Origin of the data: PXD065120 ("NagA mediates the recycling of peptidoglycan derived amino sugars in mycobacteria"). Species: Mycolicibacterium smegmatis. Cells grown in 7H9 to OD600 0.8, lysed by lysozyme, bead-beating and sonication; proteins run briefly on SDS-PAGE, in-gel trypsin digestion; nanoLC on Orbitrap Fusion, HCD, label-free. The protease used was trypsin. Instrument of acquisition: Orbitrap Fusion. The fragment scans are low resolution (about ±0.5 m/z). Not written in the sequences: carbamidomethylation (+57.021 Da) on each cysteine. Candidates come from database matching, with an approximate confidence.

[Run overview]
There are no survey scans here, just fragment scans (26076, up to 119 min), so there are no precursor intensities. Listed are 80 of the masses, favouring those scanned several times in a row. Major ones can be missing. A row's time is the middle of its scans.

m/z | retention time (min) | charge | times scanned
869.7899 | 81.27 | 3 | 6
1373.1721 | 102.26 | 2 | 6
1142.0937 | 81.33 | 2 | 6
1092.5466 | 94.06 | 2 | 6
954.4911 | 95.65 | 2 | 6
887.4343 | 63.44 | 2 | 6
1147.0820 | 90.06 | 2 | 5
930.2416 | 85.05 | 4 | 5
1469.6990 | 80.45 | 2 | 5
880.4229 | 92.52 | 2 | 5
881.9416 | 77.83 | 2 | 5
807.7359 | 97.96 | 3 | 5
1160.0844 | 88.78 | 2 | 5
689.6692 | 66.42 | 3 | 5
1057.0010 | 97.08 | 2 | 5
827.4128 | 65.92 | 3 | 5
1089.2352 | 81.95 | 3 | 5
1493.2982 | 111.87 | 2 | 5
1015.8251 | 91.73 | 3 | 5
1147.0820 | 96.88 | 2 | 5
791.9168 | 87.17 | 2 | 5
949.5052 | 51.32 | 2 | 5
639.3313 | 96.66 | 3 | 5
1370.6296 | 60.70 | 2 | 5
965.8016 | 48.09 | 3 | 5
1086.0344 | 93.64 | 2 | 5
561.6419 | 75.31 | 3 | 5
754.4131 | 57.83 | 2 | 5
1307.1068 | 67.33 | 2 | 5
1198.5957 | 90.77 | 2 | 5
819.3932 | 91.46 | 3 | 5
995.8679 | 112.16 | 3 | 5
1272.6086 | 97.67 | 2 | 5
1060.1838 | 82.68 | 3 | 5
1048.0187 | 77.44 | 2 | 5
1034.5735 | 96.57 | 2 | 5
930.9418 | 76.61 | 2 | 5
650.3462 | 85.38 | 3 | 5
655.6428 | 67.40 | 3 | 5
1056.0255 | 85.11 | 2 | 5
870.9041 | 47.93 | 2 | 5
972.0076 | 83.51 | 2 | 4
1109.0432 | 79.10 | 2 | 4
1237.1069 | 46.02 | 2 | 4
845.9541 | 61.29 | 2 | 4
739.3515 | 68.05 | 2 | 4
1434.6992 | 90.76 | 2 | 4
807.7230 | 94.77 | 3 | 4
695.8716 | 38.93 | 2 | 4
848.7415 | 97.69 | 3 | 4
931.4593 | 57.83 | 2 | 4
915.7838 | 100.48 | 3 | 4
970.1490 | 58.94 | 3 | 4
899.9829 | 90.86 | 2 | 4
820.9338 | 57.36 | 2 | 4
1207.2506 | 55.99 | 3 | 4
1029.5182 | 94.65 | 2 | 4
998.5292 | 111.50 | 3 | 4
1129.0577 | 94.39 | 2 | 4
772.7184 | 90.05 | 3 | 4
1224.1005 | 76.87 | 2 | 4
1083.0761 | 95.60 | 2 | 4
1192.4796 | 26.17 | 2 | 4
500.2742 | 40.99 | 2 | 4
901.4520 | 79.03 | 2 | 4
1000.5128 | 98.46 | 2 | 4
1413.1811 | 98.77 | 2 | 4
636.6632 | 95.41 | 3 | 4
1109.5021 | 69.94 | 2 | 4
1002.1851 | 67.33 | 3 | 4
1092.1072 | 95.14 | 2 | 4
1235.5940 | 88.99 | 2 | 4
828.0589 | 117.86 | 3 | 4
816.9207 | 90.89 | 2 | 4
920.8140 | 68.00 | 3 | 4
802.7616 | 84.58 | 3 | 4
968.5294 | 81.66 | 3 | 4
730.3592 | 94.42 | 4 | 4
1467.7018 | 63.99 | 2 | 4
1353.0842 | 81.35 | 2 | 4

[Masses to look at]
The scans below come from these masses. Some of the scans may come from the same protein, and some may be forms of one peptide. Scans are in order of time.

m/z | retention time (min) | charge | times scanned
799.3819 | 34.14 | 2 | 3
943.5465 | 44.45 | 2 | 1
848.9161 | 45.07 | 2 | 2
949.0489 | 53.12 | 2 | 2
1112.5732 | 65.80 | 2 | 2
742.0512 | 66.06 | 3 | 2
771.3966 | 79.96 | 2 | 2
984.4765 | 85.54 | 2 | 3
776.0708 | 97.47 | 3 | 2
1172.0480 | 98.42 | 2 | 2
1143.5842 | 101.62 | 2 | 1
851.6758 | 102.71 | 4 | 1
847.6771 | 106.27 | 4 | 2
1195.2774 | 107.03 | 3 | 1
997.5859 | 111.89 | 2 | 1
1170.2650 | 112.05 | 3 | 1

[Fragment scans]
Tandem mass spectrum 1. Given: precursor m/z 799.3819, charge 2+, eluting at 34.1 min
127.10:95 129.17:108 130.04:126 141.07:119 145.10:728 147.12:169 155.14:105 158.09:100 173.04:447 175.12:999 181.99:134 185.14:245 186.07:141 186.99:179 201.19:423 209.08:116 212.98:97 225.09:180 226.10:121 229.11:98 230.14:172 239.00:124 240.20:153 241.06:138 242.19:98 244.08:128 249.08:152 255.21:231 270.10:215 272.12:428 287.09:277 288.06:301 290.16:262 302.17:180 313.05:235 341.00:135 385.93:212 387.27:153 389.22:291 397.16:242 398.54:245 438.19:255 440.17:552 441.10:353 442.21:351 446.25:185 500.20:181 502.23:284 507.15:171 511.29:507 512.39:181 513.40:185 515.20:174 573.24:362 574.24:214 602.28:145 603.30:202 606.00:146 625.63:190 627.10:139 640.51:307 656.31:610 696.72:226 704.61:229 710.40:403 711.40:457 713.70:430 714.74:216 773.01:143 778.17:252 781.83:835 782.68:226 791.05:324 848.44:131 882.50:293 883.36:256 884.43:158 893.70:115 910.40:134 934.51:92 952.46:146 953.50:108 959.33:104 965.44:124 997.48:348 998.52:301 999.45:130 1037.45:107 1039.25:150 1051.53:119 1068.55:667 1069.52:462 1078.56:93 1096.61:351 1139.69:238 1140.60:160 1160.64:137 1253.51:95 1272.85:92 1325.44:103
Candidate sequences: {"TADGNAADTAHALVDR": 0.99}
Source protein: Fatty acid synthase (MSMEI_4637, I7GCU8)
Identified fragments: 145.10 (a2); 155.14 (b2-H2O); 158.09 (y1-NH3); 173.04 (b2); 175.12 (y1); 270.10 (b3-H2O); 272.12 (y2-H2O); 288.06 (b3); 290.16 (y2); 389.22 (y3); 502.23 (y4 or a6); 573.24 (y5); 656.31 (y13++); 710.40 (y6); 713.70 (y14++); 882.50 (y8); 997.48 (y9); 1051.53 (y10-NH3); 1068.55 (y10); 1069.52 (y10 iso1); 1096.61 (b12); 1139.69 (y11); 1140.60 (y11 iso1); 1253.51 (y12)

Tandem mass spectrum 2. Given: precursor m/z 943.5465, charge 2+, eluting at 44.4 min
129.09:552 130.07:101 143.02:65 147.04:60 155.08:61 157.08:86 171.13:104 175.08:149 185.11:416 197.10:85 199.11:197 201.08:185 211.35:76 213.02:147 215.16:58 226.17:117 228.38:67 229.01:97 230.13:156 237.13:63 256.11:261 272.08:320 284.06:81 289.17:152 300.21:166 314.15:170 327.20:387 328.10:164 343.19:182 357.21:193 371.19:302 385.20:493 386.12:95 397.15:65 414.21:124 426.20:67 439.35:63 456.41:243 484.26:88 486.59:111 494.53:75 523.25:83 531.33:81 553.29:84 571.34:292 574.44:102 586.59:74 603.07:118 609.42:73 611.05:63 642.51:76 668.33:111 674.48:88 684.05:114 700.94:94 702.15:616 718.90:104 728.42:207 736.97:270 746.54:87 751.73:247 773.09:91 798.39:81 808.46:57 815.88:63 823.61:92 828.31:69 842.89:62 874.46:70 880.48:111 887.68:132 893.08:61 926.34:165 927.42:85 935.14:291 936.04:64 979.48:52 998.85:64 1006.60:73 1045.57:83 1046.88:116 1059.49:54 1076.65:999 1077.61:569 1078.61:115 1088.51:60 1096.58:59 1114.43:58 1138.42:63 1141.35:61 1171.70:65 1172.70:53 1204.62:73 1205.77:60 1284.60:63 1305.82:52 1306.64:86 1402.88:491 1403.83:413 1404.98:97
Candidate sequences: {"IAAEVPTKPVIVHIEGGR": 0.99}
Source protein: Fatty acid synthase (MSMEI_4637, I7GCU8)
Identified fragments: 157.08 (a2 or y1-H2O); 175.08 (y1); 185.11 (b2); 215.16 (y2-NH3); 256.11 (b3); 272.08 (y3-NH3); 289.17 (y3); 357.21 (a4); 385.20 (b4); 386.12 (b4 iso1); 484.26 (b5); 531.33 (y5); 553.29 (a6); 603.07 (y11++); 668.33 (y6); 702.15 (y13++); 751.73 (y14++); 815.88 (y15++); 880.48 (y8); 979.48 (y9); 1006.60 (b10); 1059.49 (y10-NH3); 1076.65 (y10); 1077.61 (y10 iso1); 1204.62 (y11); 1205.77 (y11 iso1); 1305.82 (y12); 1402.88 (y13); 1403.83 (y13 iso1)

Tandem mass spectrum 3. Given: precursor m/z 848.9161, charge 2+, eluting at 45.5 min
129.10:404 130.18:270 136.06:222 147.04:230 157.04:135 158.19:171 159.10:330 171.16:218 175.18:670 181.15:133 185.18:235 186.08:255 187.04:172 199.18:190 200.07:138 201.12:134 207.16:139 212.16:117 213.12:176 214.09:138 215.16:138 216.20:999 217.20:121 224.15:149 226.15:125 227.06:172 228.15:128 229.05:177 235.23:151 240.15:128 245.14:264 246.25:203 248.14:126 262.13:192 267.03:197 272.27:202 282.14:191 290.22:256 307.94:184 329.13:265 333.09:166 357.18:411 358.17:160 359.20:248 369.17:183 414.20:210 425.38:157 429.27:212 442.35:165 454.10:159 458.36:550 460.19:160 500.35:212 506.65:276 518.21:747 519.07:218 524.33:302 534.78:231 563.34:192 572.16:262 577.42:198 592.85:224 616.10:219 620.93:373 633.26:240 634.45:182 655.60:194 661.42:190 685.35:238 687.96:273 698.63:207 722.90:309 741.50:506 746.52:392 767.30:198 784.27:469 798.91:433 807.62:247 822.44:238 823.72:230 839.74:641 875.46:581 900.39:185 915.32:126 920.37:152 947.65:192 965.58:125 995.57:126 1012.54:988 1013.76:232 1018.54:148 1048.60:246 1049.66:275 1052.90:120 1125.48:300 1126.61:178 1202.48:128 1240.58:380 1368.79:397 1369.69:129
Candidate sequences: {"SQLGADIHEIDNAASR": 0.99}
Source protein: Fatty acid synthase (MSMEI_4637, I7GCU8)
Identified fragments: 175.18 (y1); 199.18 (b2-NH3); 216.20 (b2); 245.14 (y2-NH3); 262.13 (y2); 329.13 (b3); 333.09 (y3); 369.17 (b4-NH3); 500.35 (y5-H2O); 518.21 (y5); 519.07 (y5 iso1); 563.34 (y10++); 572.16 (b6); 620.93 (y11++); 633.26 (y6); 685.35 (b7); 741.50 (y14++); 746.52 (y7); 822.44 (b8); 839.74 (parent-H2O++); 875.46 (y8); 1012.54 (y9); 1125.48 (y10); 1126.61 (y10 iso1); 1240.58 (y11); 1368.79 (y13); 1369.69 (y13 iso1)

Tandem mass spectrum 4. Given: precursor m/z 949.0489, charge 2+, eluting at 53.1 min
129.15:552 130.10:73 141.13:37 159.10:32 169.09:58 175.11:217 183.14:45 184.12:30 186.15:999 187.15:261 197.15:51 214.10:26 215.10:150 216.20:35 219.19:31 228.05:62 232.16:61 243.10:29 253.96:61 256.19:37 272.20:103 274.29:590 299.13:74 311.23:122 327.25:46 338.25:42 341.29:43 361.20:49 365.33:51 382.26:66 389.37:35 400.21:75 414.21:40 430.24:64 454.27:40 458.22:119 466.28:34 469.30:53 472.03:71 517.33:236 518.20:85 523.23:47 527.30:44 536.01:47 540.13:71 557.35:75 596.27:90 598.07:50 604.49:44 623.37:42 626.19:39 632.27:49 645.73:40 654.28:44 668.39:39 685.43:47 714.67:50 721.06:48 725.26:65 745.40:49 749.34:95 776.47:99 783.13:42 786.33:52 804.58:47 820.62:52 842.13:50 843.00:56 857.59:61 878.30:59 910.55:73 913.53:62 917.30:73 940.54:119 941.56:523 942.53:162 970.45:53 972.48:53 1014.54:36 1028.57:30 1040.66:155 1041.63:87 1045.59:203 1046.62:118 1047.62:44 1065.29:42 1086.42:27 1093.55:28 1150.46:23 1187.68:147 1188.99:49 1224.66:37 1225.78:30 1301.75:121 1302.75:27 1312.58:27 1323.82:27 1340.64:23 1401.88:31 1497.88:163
Candidate sequences: {"TLGKPVNFVPVIDKDVR": 0.99}
Source protein: Fatty acid synthase (MSMEI_4637, I7GCU8)
Identified fragments: 175.11 (y1); 197.15 (b2-H2O); 215.10 (b2); 256.19 (y2-H2O); 272.20 (b3); 274.29 (y2); 382.26 (b4-H2O); 389.37 (y3); 400.21 (b4); 469.30 (a5); 517.33 (y4); 518.20 (y4 iso1); 596.27 (b6); 632.27 (y5); 745.40 (y6); 749.34 (y13++); 857.59 (b8); 941.56 (y8); 942.53 (y8 iso1); 1040.66 (y9); 1041.63 (y9 iso1); 1187.68 (y10); 1301.75 (y11); 1302.75 (y11 iso1); 1497.88 (y13)

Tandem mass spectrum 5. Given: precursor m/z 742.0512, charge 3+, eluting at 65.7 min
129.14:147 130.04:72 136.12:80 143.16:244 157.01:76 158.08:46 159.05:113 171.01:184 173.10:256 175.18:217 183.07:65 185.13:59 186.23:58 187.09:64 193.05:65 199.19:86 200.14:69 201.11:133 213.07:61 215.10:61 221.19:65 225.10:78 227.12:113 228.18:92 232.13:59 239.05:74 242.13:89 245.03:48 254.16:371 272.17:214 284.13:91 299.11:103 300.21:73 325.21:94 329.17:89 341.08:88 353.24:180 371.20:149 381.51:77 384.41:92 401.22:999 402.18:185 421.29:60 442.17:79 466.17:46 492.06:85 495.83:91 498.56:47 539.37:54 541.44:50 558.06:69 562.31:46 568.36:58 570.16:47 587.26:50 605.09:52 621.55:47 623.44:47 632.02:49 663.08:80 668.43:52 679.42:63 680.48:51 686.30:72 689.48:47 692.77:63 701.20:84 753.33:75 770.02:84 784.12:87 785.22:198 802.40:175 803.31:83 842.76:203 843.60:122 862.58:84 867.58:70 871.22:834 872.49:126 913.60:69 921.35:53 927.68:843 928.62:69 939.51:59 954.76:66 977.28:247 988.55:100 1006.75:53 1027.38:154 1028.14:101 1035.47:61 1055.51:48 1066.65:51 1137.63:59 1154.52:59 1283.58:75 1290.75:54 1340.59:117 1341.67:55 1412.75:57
Candidate sequences: {"GITVLGDRPPMVSVTNADPER": 0.99}
Source protein: Fatty acid synthase (MSMEI_4637, I7GCU8)
Identified fragments: 143.16 (a2); 171.01 (b2); 175.18 (y1); 201.11 (y3++); 254.16 (b3-H2O); 272.17 (b3); 353.24 (b4-H2O); 371.20 (b4); 401.22 (y3); 402.18 (y3 iso1); 541.44 (b6); 587.26 (y5); 701.20 (y6); 785.22 (y14++); 802.40 (y7); 803.31 (y7 iso1); 842.76 (y15++); 871.22 (y16++); 927.68 (y17++); 977.28 (y18++); 988.55 (y9 or b10-H2O); 1027.38 (y19++); 1137.63 (b11); 1412.75 (y13)

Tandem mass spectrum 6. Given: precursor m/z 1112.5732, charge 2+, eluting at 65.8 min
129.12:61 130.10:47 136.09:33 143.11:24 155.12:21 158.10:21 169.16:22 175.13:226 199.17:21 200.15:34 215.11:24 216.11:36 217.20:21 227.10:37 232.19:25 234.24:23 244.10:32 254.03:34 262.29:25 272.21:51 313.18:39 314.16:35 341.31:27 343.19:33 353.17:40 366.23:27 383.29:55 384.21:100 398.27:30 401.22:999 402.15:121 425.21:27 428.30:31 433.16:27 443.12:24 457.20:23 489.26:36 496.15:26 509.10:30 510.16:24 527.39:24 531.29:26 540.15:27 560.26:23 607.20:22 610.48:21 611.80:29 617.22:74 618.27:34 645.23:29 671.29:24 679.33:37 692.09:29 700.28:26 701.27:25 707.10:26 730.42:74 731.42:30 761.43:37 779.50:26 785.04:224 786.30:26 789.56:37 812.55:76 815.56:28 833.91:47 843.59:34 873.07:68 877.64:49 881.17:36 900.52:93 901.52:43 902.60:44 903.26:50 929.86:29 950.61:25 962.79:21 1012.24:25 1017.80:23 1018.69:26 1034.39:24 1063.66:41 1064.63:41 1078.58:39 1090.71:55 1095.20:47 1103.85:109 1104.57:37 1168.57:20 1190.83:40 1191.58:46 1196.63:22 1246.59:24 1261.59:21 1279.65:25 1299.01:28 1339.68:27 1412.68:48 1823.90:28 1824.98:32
Same neutral mass as scan 5, at another charge and at about the same time. Recurring here: that scan's b3, y1, y3, y13 and y14++.
Candidate sequences: {"GITVLGDRPPMVSVTNADPER": 0.90}
Source protein: Fatty acid synthase (MSMEI_4637, I7GCU8)
Identified fragments: 143.11 (a2); 158.10 (y1-NH3); 175.13 (y1); 244.10 (a3); 272.21 (b3); 343.19 (a4); 353.17 (b4-H2O); 383.29 (y3-H2O); 384.21 (y3-NH3); 401.22 (y3); 402.15 (y3 iso1); 785.04 (y14++); 812.55 (b8); 1103.85 (parent-H2O++); 1412.68 (y13); 1823.90 (b18); 1824.98 (b18 iso1)

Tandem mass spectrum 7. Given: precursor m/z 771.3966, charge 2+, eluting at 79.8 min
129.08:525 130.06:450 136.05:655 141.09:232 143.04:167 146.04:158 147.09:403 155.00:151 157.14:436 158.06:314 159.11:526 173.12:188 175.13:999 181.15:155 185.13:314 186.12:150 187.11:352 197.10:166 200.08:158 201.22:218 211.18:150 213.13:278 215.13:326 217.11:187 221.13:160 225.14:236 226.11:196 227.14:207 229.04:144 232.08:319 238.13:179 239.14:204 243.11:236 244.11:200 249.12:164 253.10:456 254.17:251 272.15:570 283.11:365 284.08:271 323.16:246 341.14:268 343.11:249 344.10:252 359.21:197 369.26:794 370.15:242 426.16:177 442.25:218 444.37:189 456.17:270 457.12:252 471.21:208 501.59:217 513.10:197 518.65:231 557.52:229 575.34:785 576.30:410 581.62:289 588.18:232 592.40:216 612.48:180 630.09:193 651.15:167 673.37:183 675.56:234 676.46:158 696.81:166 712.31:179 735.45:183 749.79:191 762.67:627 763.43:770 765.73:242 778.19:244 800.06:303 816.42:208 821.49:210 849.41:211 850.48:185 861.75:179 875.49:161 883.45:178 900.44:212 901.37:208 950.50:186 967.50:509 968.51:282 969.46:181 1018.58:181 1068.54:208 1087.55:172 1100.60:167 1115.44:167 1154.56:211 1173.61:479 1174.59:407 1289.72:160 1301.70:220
Candidate sequences: {"RPDSPWLDITWR": 0.99}
Source protein: Fatty acid synthase (MSMEI_4637, I7GCU8)
Identified fragments: 129.08 (a1); 157.14 (y1-H2O); 159.11 (W immonium); 175.13 (y1); 254.17 (b2); 341.14 (a3); 369.26 (b3); 370.15 (b3 iso1); 456.17 (b4); 575.34 (y4); 673.37 (y5-NH3); 762.67 (parent-H2O++); 967.50 (b8); 968.51 (b8 iso1); 1068.54 (y8-H2O); 1173.61 (y9); 1174.59 (y9 iso1)

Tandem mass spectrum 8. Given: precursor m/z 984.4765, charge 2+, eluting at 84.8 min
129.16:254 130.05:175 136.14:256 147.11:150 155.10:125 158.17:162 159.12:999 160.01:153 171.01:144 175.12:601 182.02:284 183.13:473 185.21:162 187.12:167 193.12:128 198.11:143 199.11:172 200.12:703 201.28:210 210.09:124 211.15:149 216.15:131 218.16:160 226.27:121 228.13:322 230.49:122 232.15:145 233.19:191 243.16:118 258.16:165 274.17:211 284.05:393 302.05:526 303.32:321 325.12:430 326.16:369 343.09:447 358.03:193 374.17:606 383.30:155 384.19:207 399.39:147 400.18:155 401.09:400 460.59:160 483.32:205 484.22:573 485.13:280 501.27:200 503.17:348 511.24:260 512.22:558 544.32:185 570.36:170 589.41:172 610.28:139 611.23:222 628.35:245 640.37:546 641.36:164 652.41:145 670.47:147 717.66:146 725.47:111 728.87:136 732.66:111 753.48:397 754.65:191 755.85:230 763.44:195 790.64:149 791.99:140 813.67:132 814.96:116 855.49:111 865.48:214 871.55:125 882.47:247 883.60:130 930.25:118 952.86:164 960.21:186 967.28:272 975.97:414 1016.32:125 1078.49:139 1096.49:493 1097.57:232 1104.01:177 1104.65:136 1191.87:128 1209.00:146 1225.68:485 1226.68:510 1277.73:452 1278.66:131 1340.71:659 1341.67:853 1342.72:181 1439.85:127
Candidate sequences: {"QVDWVDEITELHEAGAR": 0.99}
Source protein: Fatty acid synthase (MSMEI_4637, I7GCU8)
Identified fragments: 158.17 (y1-NH3); 159.12 (W immonium); 175.12 (y1); 200.12 (a2); 210.09 (b2-H2O); 211.15 (b2-NH3); 228.13 (b2); 303.32 (y3); 325.12 (b3-H2O); 343.09 (b3); 374.17 (y4); 501.27 (a4); 503.17 (y5); 511.24 (b4-H2O); 512.22 (b4-NH3); 610.28 (b5-H2O); 611.23 (b5-NH3); 628.35 (b5); 640.37 (y6); 641.36 (y6 iso1); 725.47 (b6-H2O); 753.48 (y7); 754.65 (y7 iso1); 813.67 (y14++); 855.49 (b7-NH3); 882.47 (y8); 883.60 (y8 iso1); 1096.49 (y10); 1097.57 (y10 iso1); 1225.68 (y11); 1340.71 (y12); 1439.85 (y13)

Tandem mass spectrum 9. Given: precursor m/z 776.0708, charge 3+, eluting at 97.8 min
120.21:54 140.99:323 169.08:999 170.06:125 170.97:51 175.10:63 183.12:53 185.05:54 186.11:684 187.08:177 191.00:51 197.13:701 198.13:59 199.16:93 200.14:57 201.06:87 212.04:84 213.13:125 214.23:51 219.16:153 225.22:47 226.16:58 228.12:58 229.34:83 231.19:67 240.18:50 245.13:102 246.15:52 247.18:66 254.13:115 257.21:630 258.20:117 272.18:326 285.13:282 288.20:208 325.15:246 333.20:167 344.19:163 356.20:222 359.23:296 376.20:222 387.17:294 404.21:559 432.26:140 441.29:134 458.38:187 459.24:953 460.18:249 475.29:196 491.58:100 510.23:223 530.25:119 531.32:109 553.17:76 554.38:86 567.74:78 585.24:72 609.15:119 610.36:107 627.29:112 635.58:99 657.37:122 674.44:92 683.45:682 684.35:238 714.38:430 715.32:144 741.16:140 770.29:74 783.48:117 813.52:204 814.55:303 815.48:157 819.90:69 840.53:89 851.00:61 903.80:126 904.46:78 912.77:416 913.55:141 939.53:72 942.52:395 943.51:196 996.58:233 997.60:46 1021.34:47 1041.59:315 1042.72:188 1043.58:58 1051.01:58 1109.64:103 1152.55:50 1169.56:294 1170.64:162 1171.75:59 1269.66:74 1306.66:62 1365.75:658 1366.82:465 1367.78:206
Candidate sequences: {"GGAVFAPVFDPVQVEVGFHTPR": 0.99}
Source protein: Fatty acid synthase (MSMEI_4637, I7GCU8)
Identified fragments: 120.21 (F immonium); 175.10 (y1); 186.11 (b3); 254.13 (y2-H2O); 257.21 (a4); 272.18 (y2); 285.13 (b4); 356.20 (y3-NH3); 404.21 (a5); 432.26 (b5); 475.29 (a6); 510.23 (y4); 530.25 (b11++); 585.24 (y10++); 657.37 (y5); 674.44 (y12-H2O++); 683.45 (y12++); 714.38 (y6); 715.32 (y6 iso1); 741.16 (y13++); 770.29 (parent-H2O+++); 813.52 (y7); 814.55 (y14++); 912.77 (y16++); 942.52 (y8); 1041.59 (y9); 1042.72 (y9 iso1); 1152.55 (y10-NH3); 1169.56 (y10); 1170.64 (y10 iso1); 1365.75 (y12); 1366.82 (y12 iso1)

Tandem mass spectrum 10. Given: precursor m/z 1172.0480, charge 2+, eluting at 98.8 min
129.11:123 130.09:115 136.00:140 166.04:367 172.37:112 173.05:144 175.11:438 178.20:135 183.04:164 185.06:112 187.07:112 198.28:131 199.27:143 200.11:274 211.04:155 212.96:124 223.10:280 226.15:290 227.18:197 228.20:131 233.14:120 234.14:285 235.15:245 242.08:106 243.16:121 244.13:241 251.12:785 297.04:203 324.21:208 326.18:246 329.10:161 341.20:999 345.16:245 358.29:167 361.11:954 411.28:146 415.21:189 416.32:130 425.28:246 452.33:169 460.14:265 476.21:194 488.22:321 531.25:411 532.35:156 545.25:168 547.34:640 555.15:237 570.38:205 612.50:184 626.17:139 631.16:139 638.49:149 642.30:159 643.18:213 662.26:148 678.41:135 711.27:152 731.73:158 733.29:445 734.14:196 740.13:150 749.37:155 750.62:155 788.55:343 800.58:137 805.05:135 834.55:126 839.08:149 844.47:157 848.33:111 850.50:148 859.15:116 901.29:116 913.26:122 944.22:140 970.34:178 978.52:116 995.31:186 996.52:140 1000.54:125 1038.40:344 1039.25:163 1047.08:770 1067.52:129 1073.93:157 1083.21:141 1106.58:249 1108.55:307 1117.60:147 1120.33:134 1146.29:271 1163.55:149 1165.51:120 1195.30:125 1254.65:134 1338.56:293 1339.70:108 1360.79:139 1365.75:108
Candidate sequences: {"LHPQDFGPIETLFDADADGER": 0.99}
Source protein: Fatty acid synthase (MSMEI_4637, I7GCU8)
Identified fragments: 175.11 (y1); 223.10 (a2); 233.14 (b2-H2O); 251.12 (b2); 361.11 (y3); 476.21 (y4 or b4); 547.34 (y5); 662.26 (y6); 733.29 (y7); 734.14 (y7 iso1); 848.33 (y8); 995.31 (y9); 1047.08 (y19++); 1108.55 (y10); 1338.56 (y12); 1339.70 (y12 iso1)

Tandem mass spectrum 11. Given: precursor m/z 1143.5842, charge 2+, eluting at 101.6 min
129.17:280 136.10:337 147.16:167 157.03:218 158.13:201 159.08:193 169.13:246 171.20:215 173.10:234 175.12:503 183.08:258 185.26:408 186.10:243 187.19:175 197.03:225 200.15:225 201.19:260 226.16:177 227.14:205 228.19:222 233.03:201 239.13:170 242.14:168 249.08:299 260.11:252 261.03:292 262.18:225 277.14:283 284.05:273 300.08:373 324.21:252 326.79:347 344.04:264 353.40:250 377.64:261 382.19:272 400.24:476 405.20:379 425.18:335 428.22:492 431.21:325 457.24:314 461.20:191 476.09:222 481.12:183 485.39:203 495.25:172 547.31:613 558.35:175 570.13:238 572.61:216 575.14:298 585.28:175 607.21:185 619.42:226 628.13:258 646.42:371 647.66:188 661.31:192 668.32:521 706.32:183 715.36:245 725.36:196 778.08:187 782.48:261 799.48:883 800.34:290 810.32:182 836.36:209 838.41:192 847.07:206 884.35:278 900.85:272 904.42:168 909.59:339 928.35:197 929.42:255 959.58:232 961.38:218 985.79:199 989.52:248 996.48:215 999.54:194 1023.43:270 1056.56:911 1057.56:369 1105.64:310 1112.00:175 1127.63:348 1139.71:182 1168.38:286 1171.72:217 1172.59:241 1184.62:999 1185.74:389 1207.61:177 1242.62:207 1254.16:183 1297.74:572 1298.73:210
Candidate sequences: {"FEQAAVDEVLGAGAEPVEVLSR": 0.99}
Source protein: Fatty acid synthase (MSMEI_4637, I7GCU8)
Identified fragments: 175.12 (y1); 249.08 (a2); 262.18 (y2); 277.14 (b2); 405.20 (b3); 476.09 (b4); 547.31 (b5); 646.42 (b6); 782.48 (y7-NH3); 799.48 (y7); 800.34 (y7 iso1); 989.52 (b9); 999.54 (y9); 1056.56 (y10); 1057.56 (y10 iso1); 1127.63 (y11); 1184.62 (y12); 1185.74 (y12 iso1); 1297.74 (y13); 1298.73 (y13 iso1)

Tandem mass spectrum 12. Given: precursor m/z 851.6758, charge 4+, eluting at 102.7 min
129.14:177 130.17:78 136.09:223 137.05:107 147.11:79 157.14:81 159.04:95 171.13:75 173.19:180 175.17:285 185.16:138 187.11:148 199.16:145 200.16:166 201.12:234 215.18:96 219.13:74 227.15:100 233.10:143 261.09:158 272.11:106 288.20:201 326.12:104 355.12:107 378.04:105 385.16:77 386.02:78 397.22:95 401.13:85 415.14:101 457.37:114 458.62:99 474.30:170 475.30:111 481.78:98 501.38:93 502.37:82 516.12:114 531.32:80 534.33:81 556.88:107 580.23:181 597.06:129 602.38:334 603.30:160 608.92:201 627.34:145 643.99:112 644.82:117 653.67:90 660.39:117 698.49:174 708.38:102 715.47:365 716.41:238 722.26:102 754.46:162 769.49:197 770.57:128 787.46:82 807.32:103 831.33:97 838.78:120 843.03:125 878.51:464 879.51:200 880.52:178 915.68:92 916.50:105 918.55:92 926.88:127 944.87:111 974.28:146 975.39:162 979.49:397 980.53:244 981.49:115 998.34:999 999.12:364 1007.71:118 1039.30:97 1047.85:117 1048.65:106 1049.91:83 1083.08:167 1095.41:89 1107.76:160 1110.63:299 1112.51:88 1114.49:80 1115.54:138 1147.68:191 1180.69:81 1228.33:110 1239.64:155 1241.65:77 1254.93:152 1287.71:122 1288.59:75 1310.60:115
Candidate sequences: {"RDEIIAAM[+15.9949]AQTAKPYFGDVAEMTYLQWLR": 0.99}
Source protein: Fatty acid synthase (MSMEI_4637, I7GCU8)
Identified fragments: 129.14 (a1); 136.09 (Y immonium); 157.14 (y1-H2O); 159.04 (W immonium); 175.17 (y1); 201.12 (b3++); 272.11 (b2); 288.20 (y2); 385.16 (b7++); 401.13 (b3); 474.30 (y3); 602.38 (y4); 603.30 (y4 iso1); 608.92 (b11++); 627.34 (b5); 698.49 (b6 or y5-NH3); 708.38 (b13++); 715.47 (y5); 769.49 (b7); 770.57 (b7 iso1); 878.51 (y6); 879.51 (y6 iso1); 916.50 (b8); 979.49 (y7); 980.53 (y7 iso1); 998.34 (b18++); 1047.85 (b19++); 1083.08 (b20++); 1110.63 (y8); 1115.54 (b10); 1147.68 (b21++); 1239.64 (y9); 1287.71 (b12); 1288.59 (b12 iso1); 1310.60 (y10)

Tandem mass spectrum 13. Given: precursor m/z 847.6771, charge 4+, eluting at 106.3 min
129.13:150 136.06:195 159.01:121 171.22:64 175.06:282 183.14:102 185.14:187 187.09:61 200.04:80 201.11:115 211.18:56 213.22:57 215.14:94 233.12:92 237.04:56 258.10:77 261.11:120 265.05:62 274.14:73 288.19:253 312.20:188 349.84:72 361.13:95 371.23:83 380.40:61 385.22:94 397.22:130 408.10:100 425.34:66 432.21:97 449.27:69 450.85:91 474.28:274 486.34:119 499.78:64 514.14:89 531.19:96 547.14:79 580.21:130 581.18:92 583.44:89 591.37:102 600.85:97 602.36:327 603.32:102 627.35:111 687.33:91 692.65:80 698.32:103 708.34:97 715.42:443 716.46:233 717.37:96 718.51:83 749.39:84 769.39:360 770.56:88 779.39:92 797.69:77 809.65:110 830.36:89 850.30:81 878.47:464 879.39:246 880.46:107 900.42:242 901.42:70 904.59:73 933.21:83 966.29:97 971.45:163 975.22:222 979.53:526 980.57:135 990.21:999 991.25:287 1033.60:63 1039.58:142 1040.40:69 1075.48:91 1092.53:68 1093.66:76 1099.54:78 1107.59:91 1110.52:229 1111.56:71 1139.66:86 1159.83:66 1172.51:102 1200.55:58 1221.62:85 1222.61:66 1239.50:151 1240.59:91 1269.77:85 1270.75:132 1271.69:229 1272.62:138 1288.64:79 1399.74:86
Against scan 12, the neutral mass is about 15.99 Da lighter. The peaks in common include scan 12's y2, y3, y4, y5, y6, y7, y8 and y9. Shifted by that mass, divided by the ion's charge: scan 12's b8 to 900.42, b10 to 1099.54, b11++ to 600.85, b12 to 1271.69, b18++ to 990.21.
Candidate sequences: {"RDEIIAAMAQTAKPYFGDVAEMTYLQWLR": 0.99}
Source protein: Fatty acid synthase (MSMEI_4637, I7GCU8)
Identified fragments: 129.13 (a1); 136.06 (Y immonium); 159.01 (W immonium); 175.06 (y1); 201.11 (b3++); 288.19 (y2); 349.84 (b6++); 385.22 (b7++); 450.85 (b8++); 474.28 (y3); 486.34 (b9++ or a4); 514.14 (b4); 600.85 (b11++); 602.36 (y4); 603.32 (y4 iso1); 627.35 (b5); 698.32 (b6); 715.42 (y5); 716.46 (y5 iso1); 749.39 (b14++); 769.39 (b7); 770.56 (b7 iso1); 830.36 (b15++ or y21+++); 878.47 (y6); 879.39 (y6 iso1); 900.42 (b8); 901.42 (b8 iso1); 971.45 (b9); 979.53 (y7); 980.57 (y7 iso1); 990.21 (b18++); 1039.58 (b19++ or y27+++); 1075.48 (b20++); 1092.53 (y8-H2O); 1099.54 (b10); 1110.52 (y8); 1111.56 (y8 iso1); 1139.66 (b21++); 1200.55 (b11); 1221.62 (y9-H2O); 1239.50 (y9); 1240.59 (y9 iso1); 1271.69 (b12); 1272.62 (b12 iso1); 1399.74 (b13)

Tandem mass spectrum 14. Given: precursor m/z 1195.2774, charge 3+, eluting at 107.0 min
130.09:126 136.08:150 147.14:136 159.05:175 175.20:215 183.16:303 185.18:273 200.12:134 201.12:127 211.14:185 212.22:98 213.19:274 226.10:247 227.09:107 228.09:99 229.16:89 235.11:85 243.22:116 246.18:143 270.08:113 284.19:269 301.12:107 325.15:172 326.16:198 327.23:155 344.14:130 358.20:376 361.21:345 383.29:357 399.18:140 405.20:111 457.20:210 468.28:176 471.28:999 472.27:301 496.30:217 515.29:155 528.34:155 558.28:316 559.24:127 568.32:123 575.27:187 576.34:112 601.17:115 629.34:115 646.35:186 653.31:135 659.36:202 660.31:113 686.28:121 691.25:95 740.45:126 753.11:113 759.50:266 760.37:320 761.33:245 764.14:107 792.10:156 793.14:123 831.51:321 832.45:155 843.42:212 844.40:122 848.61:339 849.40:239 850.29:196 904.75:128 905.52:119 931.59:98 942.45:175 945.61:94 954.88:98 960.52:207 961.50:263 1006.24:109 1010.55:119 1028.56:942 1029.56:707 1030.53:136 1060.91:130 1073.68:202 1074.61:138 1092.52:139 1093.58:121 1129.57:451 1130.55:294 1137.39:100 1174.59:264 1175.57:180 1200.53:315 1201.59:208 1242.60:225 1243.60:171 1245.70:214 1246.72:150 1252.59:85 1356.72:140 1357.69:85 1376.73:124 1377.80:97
Candidate sequences: {"WAEVHGYPLM[+15.9949]PIDGILVGTAAMATLEATTSPQVK": 0.98}
Source protein: Fatty acid synthase (MSMEI_4637, I7GCU8)
Identified fragments: 130.09 (y1-NH3); 136.08 (Y immonium); 147.14 (y1); 159.05 (W immonium); 246.18 (y2); 471.28 (y4); 472.27 (y4 iso1); 558.28 (y5); 559.24 (y5 iso1); 659.36 (y6); 660.31 (y6 iso1); 760.37 (y7); 792.10 (b14++); 831.51 (y8); 832.45 (y8 iso1); 843.42 (b7); 844.40 (b7 iso1); 848.61 (b15++); 942.45 (y9-H2O); 960.52 (y9); 1073.68 (y10); 1074.61 (y10 iso1); 1174.59 (y11); 1175.57 (y11 iso1); 1200.53 (b10); 1201.59 (b10 iso1); 1245.70 (y12); 1246.72 (y12 iso1); 1376.73 (y13); 1377.80 (y13 iso1)

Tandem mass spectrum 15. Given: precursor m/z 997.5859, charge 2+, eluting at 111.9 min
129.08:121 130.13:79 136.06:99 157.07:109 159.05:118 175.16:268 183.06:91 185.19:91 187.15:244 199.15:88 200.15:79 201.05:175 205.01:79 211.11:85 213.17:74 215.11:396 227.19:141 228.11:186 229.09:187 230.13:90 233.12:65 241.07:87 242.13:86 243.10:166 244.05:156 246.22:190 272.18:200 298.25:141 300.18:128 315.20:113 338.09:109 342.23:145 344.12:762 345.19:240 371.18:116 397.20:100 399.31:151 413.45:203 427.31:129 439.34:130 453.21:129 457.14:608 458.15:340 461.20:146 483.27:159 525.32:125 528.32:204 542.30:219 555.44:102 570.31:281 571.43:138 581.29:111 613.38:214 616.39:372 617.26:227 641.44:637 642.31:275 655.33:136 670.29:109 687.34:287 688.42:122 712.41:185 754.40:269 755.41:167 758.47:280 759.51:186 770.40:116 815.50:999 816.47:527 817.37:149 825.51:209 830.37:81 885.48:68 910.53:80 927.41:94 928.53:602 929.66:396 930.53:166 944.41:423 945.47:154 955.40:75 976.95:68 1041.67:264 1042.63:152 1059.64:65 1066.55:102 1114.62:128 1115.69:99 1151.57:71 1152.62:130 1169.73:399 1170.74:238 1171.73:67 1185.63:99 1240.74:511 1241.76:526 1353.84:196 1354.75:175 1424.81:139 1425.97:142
Candidate sequences: {"DVELLALAQLIGAAGTLVAR": 0.99}
Source protein: Fatty acid synthase (MSMEI_4637, I7GCU8)
Identified fragments: 157.07 (y1-H2O); 175.16 (y1); 187.15 (a2); 215.11 (b2); 228.11 (y2-H2O); 229.09 (y2-NH3); 246.22 (y2); 344.12 (b3); 345.19 (y3); 457.14 (b4); 542.30 (a5 or y5-NH3); 570.31 (b5); 571.43 (b5 iso1); 613.38 (a6); 616.39 (y6); 641.44 (b6); 642.31 (b6 iso1); 687.34 (y7); 688.42 (y7 iso1); 754.40 (b7); 755.41 (b7 iso1); 758.47 (y8); 815.50 (y9); 816.47 (y9 iso1); 825.51 (b8); 910.53 (y10-H2O); 928.53 (y10); 929.66 (y10 iso1); 1041.67 (y11); 1042.63 (y11 iso1); 1066.55 (b10); 1169.73 (y12); 1170.74 (y12 iso1); 1240.74 (y13); 1353.84 (y14); 1354.75 (y14 iso1); 1424.81 (y15); 1425.97 (y15 iso1)

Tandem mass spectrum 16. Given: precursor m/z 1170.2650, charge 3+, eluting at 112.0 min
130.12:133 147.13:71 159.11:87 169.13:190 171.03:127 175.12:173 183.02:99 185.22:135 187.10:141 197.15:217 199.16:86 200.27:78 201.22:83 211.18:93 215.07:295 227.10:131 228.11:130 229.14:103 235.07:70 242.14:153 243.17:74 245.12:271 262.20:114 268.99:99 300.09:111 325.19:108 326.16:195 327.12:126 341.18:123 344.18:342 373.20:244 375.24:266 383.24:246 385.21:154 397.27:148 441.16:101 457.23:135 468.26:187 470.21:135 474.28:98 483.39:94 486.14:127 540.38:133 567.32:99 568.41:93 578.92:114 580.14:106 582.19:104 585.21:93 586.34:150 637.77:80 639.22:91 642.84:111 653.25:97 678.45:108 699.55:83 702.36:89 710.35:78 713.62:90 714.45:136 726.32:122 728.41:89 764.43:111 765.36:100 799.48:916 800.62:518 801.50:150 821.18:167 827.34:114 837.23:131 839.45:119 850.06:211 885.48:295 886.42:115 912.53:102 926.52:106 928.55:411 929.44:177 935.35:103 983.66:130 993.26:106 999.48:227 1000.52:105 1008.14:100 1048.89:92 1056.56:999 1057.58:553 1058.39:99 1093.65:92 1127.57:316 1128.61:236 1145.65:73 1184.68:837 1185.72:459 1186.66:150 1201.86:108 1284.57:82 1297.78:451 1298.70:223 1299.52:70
Against scan 11, the neutral mass is about 1222.62 Da heavier. Shared peaks include scan 11's y1, y2, y7, y9, y10, y11, y12 and y13.
Candidate sequences: {"VDEPVGELLDRFEQAAVDEVLGAGAEPVEVLSR": 0.99}
Source protein: Fatty acid synthase (MSMEI_4637, I7GCU8)
Identified fragments: 175.12 (y1); 187.10 (a2); 215.07 (b2); 245.12 (y2-NH3); 262.20 (y2); 326.16 (b3-H2O); 344.18 (b3); 375.24 (y3); 441.16 (b4); 474.28 (y4); 586.34 (y5-NH3); 702.36 (y6); 726.32 (b7); 799.48 (y7); 800.62 (y7 iso1); 821.18 (y16++); 839.45 (b8); 850.06 (b15++); 885.48 (b16++); 928.55 (y8); 929.44 (y8 iso1); 983.66 (b18-H2O++); 999.48 (y9); 1000.52 (y9 iso1); 1056.56 (y10); 1057.58 (y10 iso1); 1127.57 (y11); 1128.61 (y11 iso1); 1184.68 (y12); 1185.72 (y12 iso1); 1297.78 (y13); 1298.70 (y13 iso1)

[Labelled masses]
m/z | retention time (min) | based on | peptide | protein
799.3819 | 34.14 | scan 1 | TADGNAADTAHALVDR | Fatty acid synthase (I7GCU8)
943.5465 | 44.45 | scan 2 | IAAEVPTKPVIVHIEGGR | Fatty acid synthase (I7GCU8)
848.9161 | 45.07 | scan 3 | SQLGADIHEIDNAASR | Fatty acid synthase (I7GCU8)
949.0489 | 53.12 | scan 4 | TLGKPVNFVPVIDKDVR | Fatty acid synthase (I7GCU8)
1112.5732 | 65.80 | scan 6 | GITVLGDRPPMVSVTNADPER | Fatty acid synthase (I7GCU8)
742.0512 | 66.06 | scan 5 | GITVLGDRPPMVSVTNADPER | Fatty acid synthase (I7GCU8)
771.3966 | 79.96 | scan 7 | RPDSPWLDITWR | Fatty acid synthase (I7GCU8)
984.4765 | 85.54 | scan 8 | QVDWVDEITELHEAGAR | Fatty acid synthase (I7GCU8)
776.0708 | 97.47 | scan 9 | GGAVFAPVFDPVQVEVGFHTPR | Fatty acid synthase (I7GCU8)
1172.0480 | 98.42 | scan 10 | LHPQDFGPIETLFDADADGER | Fatty acid synthase (I7GCU8)
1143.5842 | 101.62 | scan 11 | FEQAAVDEVLGAGAEPVEVLSR | Fatty acid synthase (I7GCU8)
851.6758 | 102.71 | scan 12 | RDEIIAAM[+15.9949]AQTAKPYFGDVAEMTYLQWLR | Fatty acid synthase (I7GCU8)
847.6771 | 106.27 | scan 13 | RDEIIAAMAQTAKPYFGDVAEMTYLQWLR | Fatty acid synthase (I7GCU8)
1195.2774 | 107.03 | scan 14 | WAEVHGYPLM[+15.9949]PIDGILVGTAAMATLEATTSPQVK | Fatty acid synthase (I7GCU8)
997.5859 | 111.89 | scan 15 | DVELLALAQLIGAAGTLVAR | Fatty acid synthase (I7GCU8)
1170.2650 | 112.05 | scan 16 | VDEPVGELLDRFEQAAVDEVLGAGAEPVEVLSR | Fatty acid synthase (I7GCU8)

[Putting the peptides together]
- Scans 1, 2, 3, 4, 5, 6, 7, 8, 9, 10, 11, 12, 13, 14, 15 and 16: 14 peptides of Fatty acid synthase (MSMEI_4637, I7GCU8). These scans cover residues 22-37, 175-194, 197-217, 279-300, 333-349, 563-580, 629-662, 689-704, 723-751, 769-780, 794-814, 852-868 and 904-936 of its 3089 residues.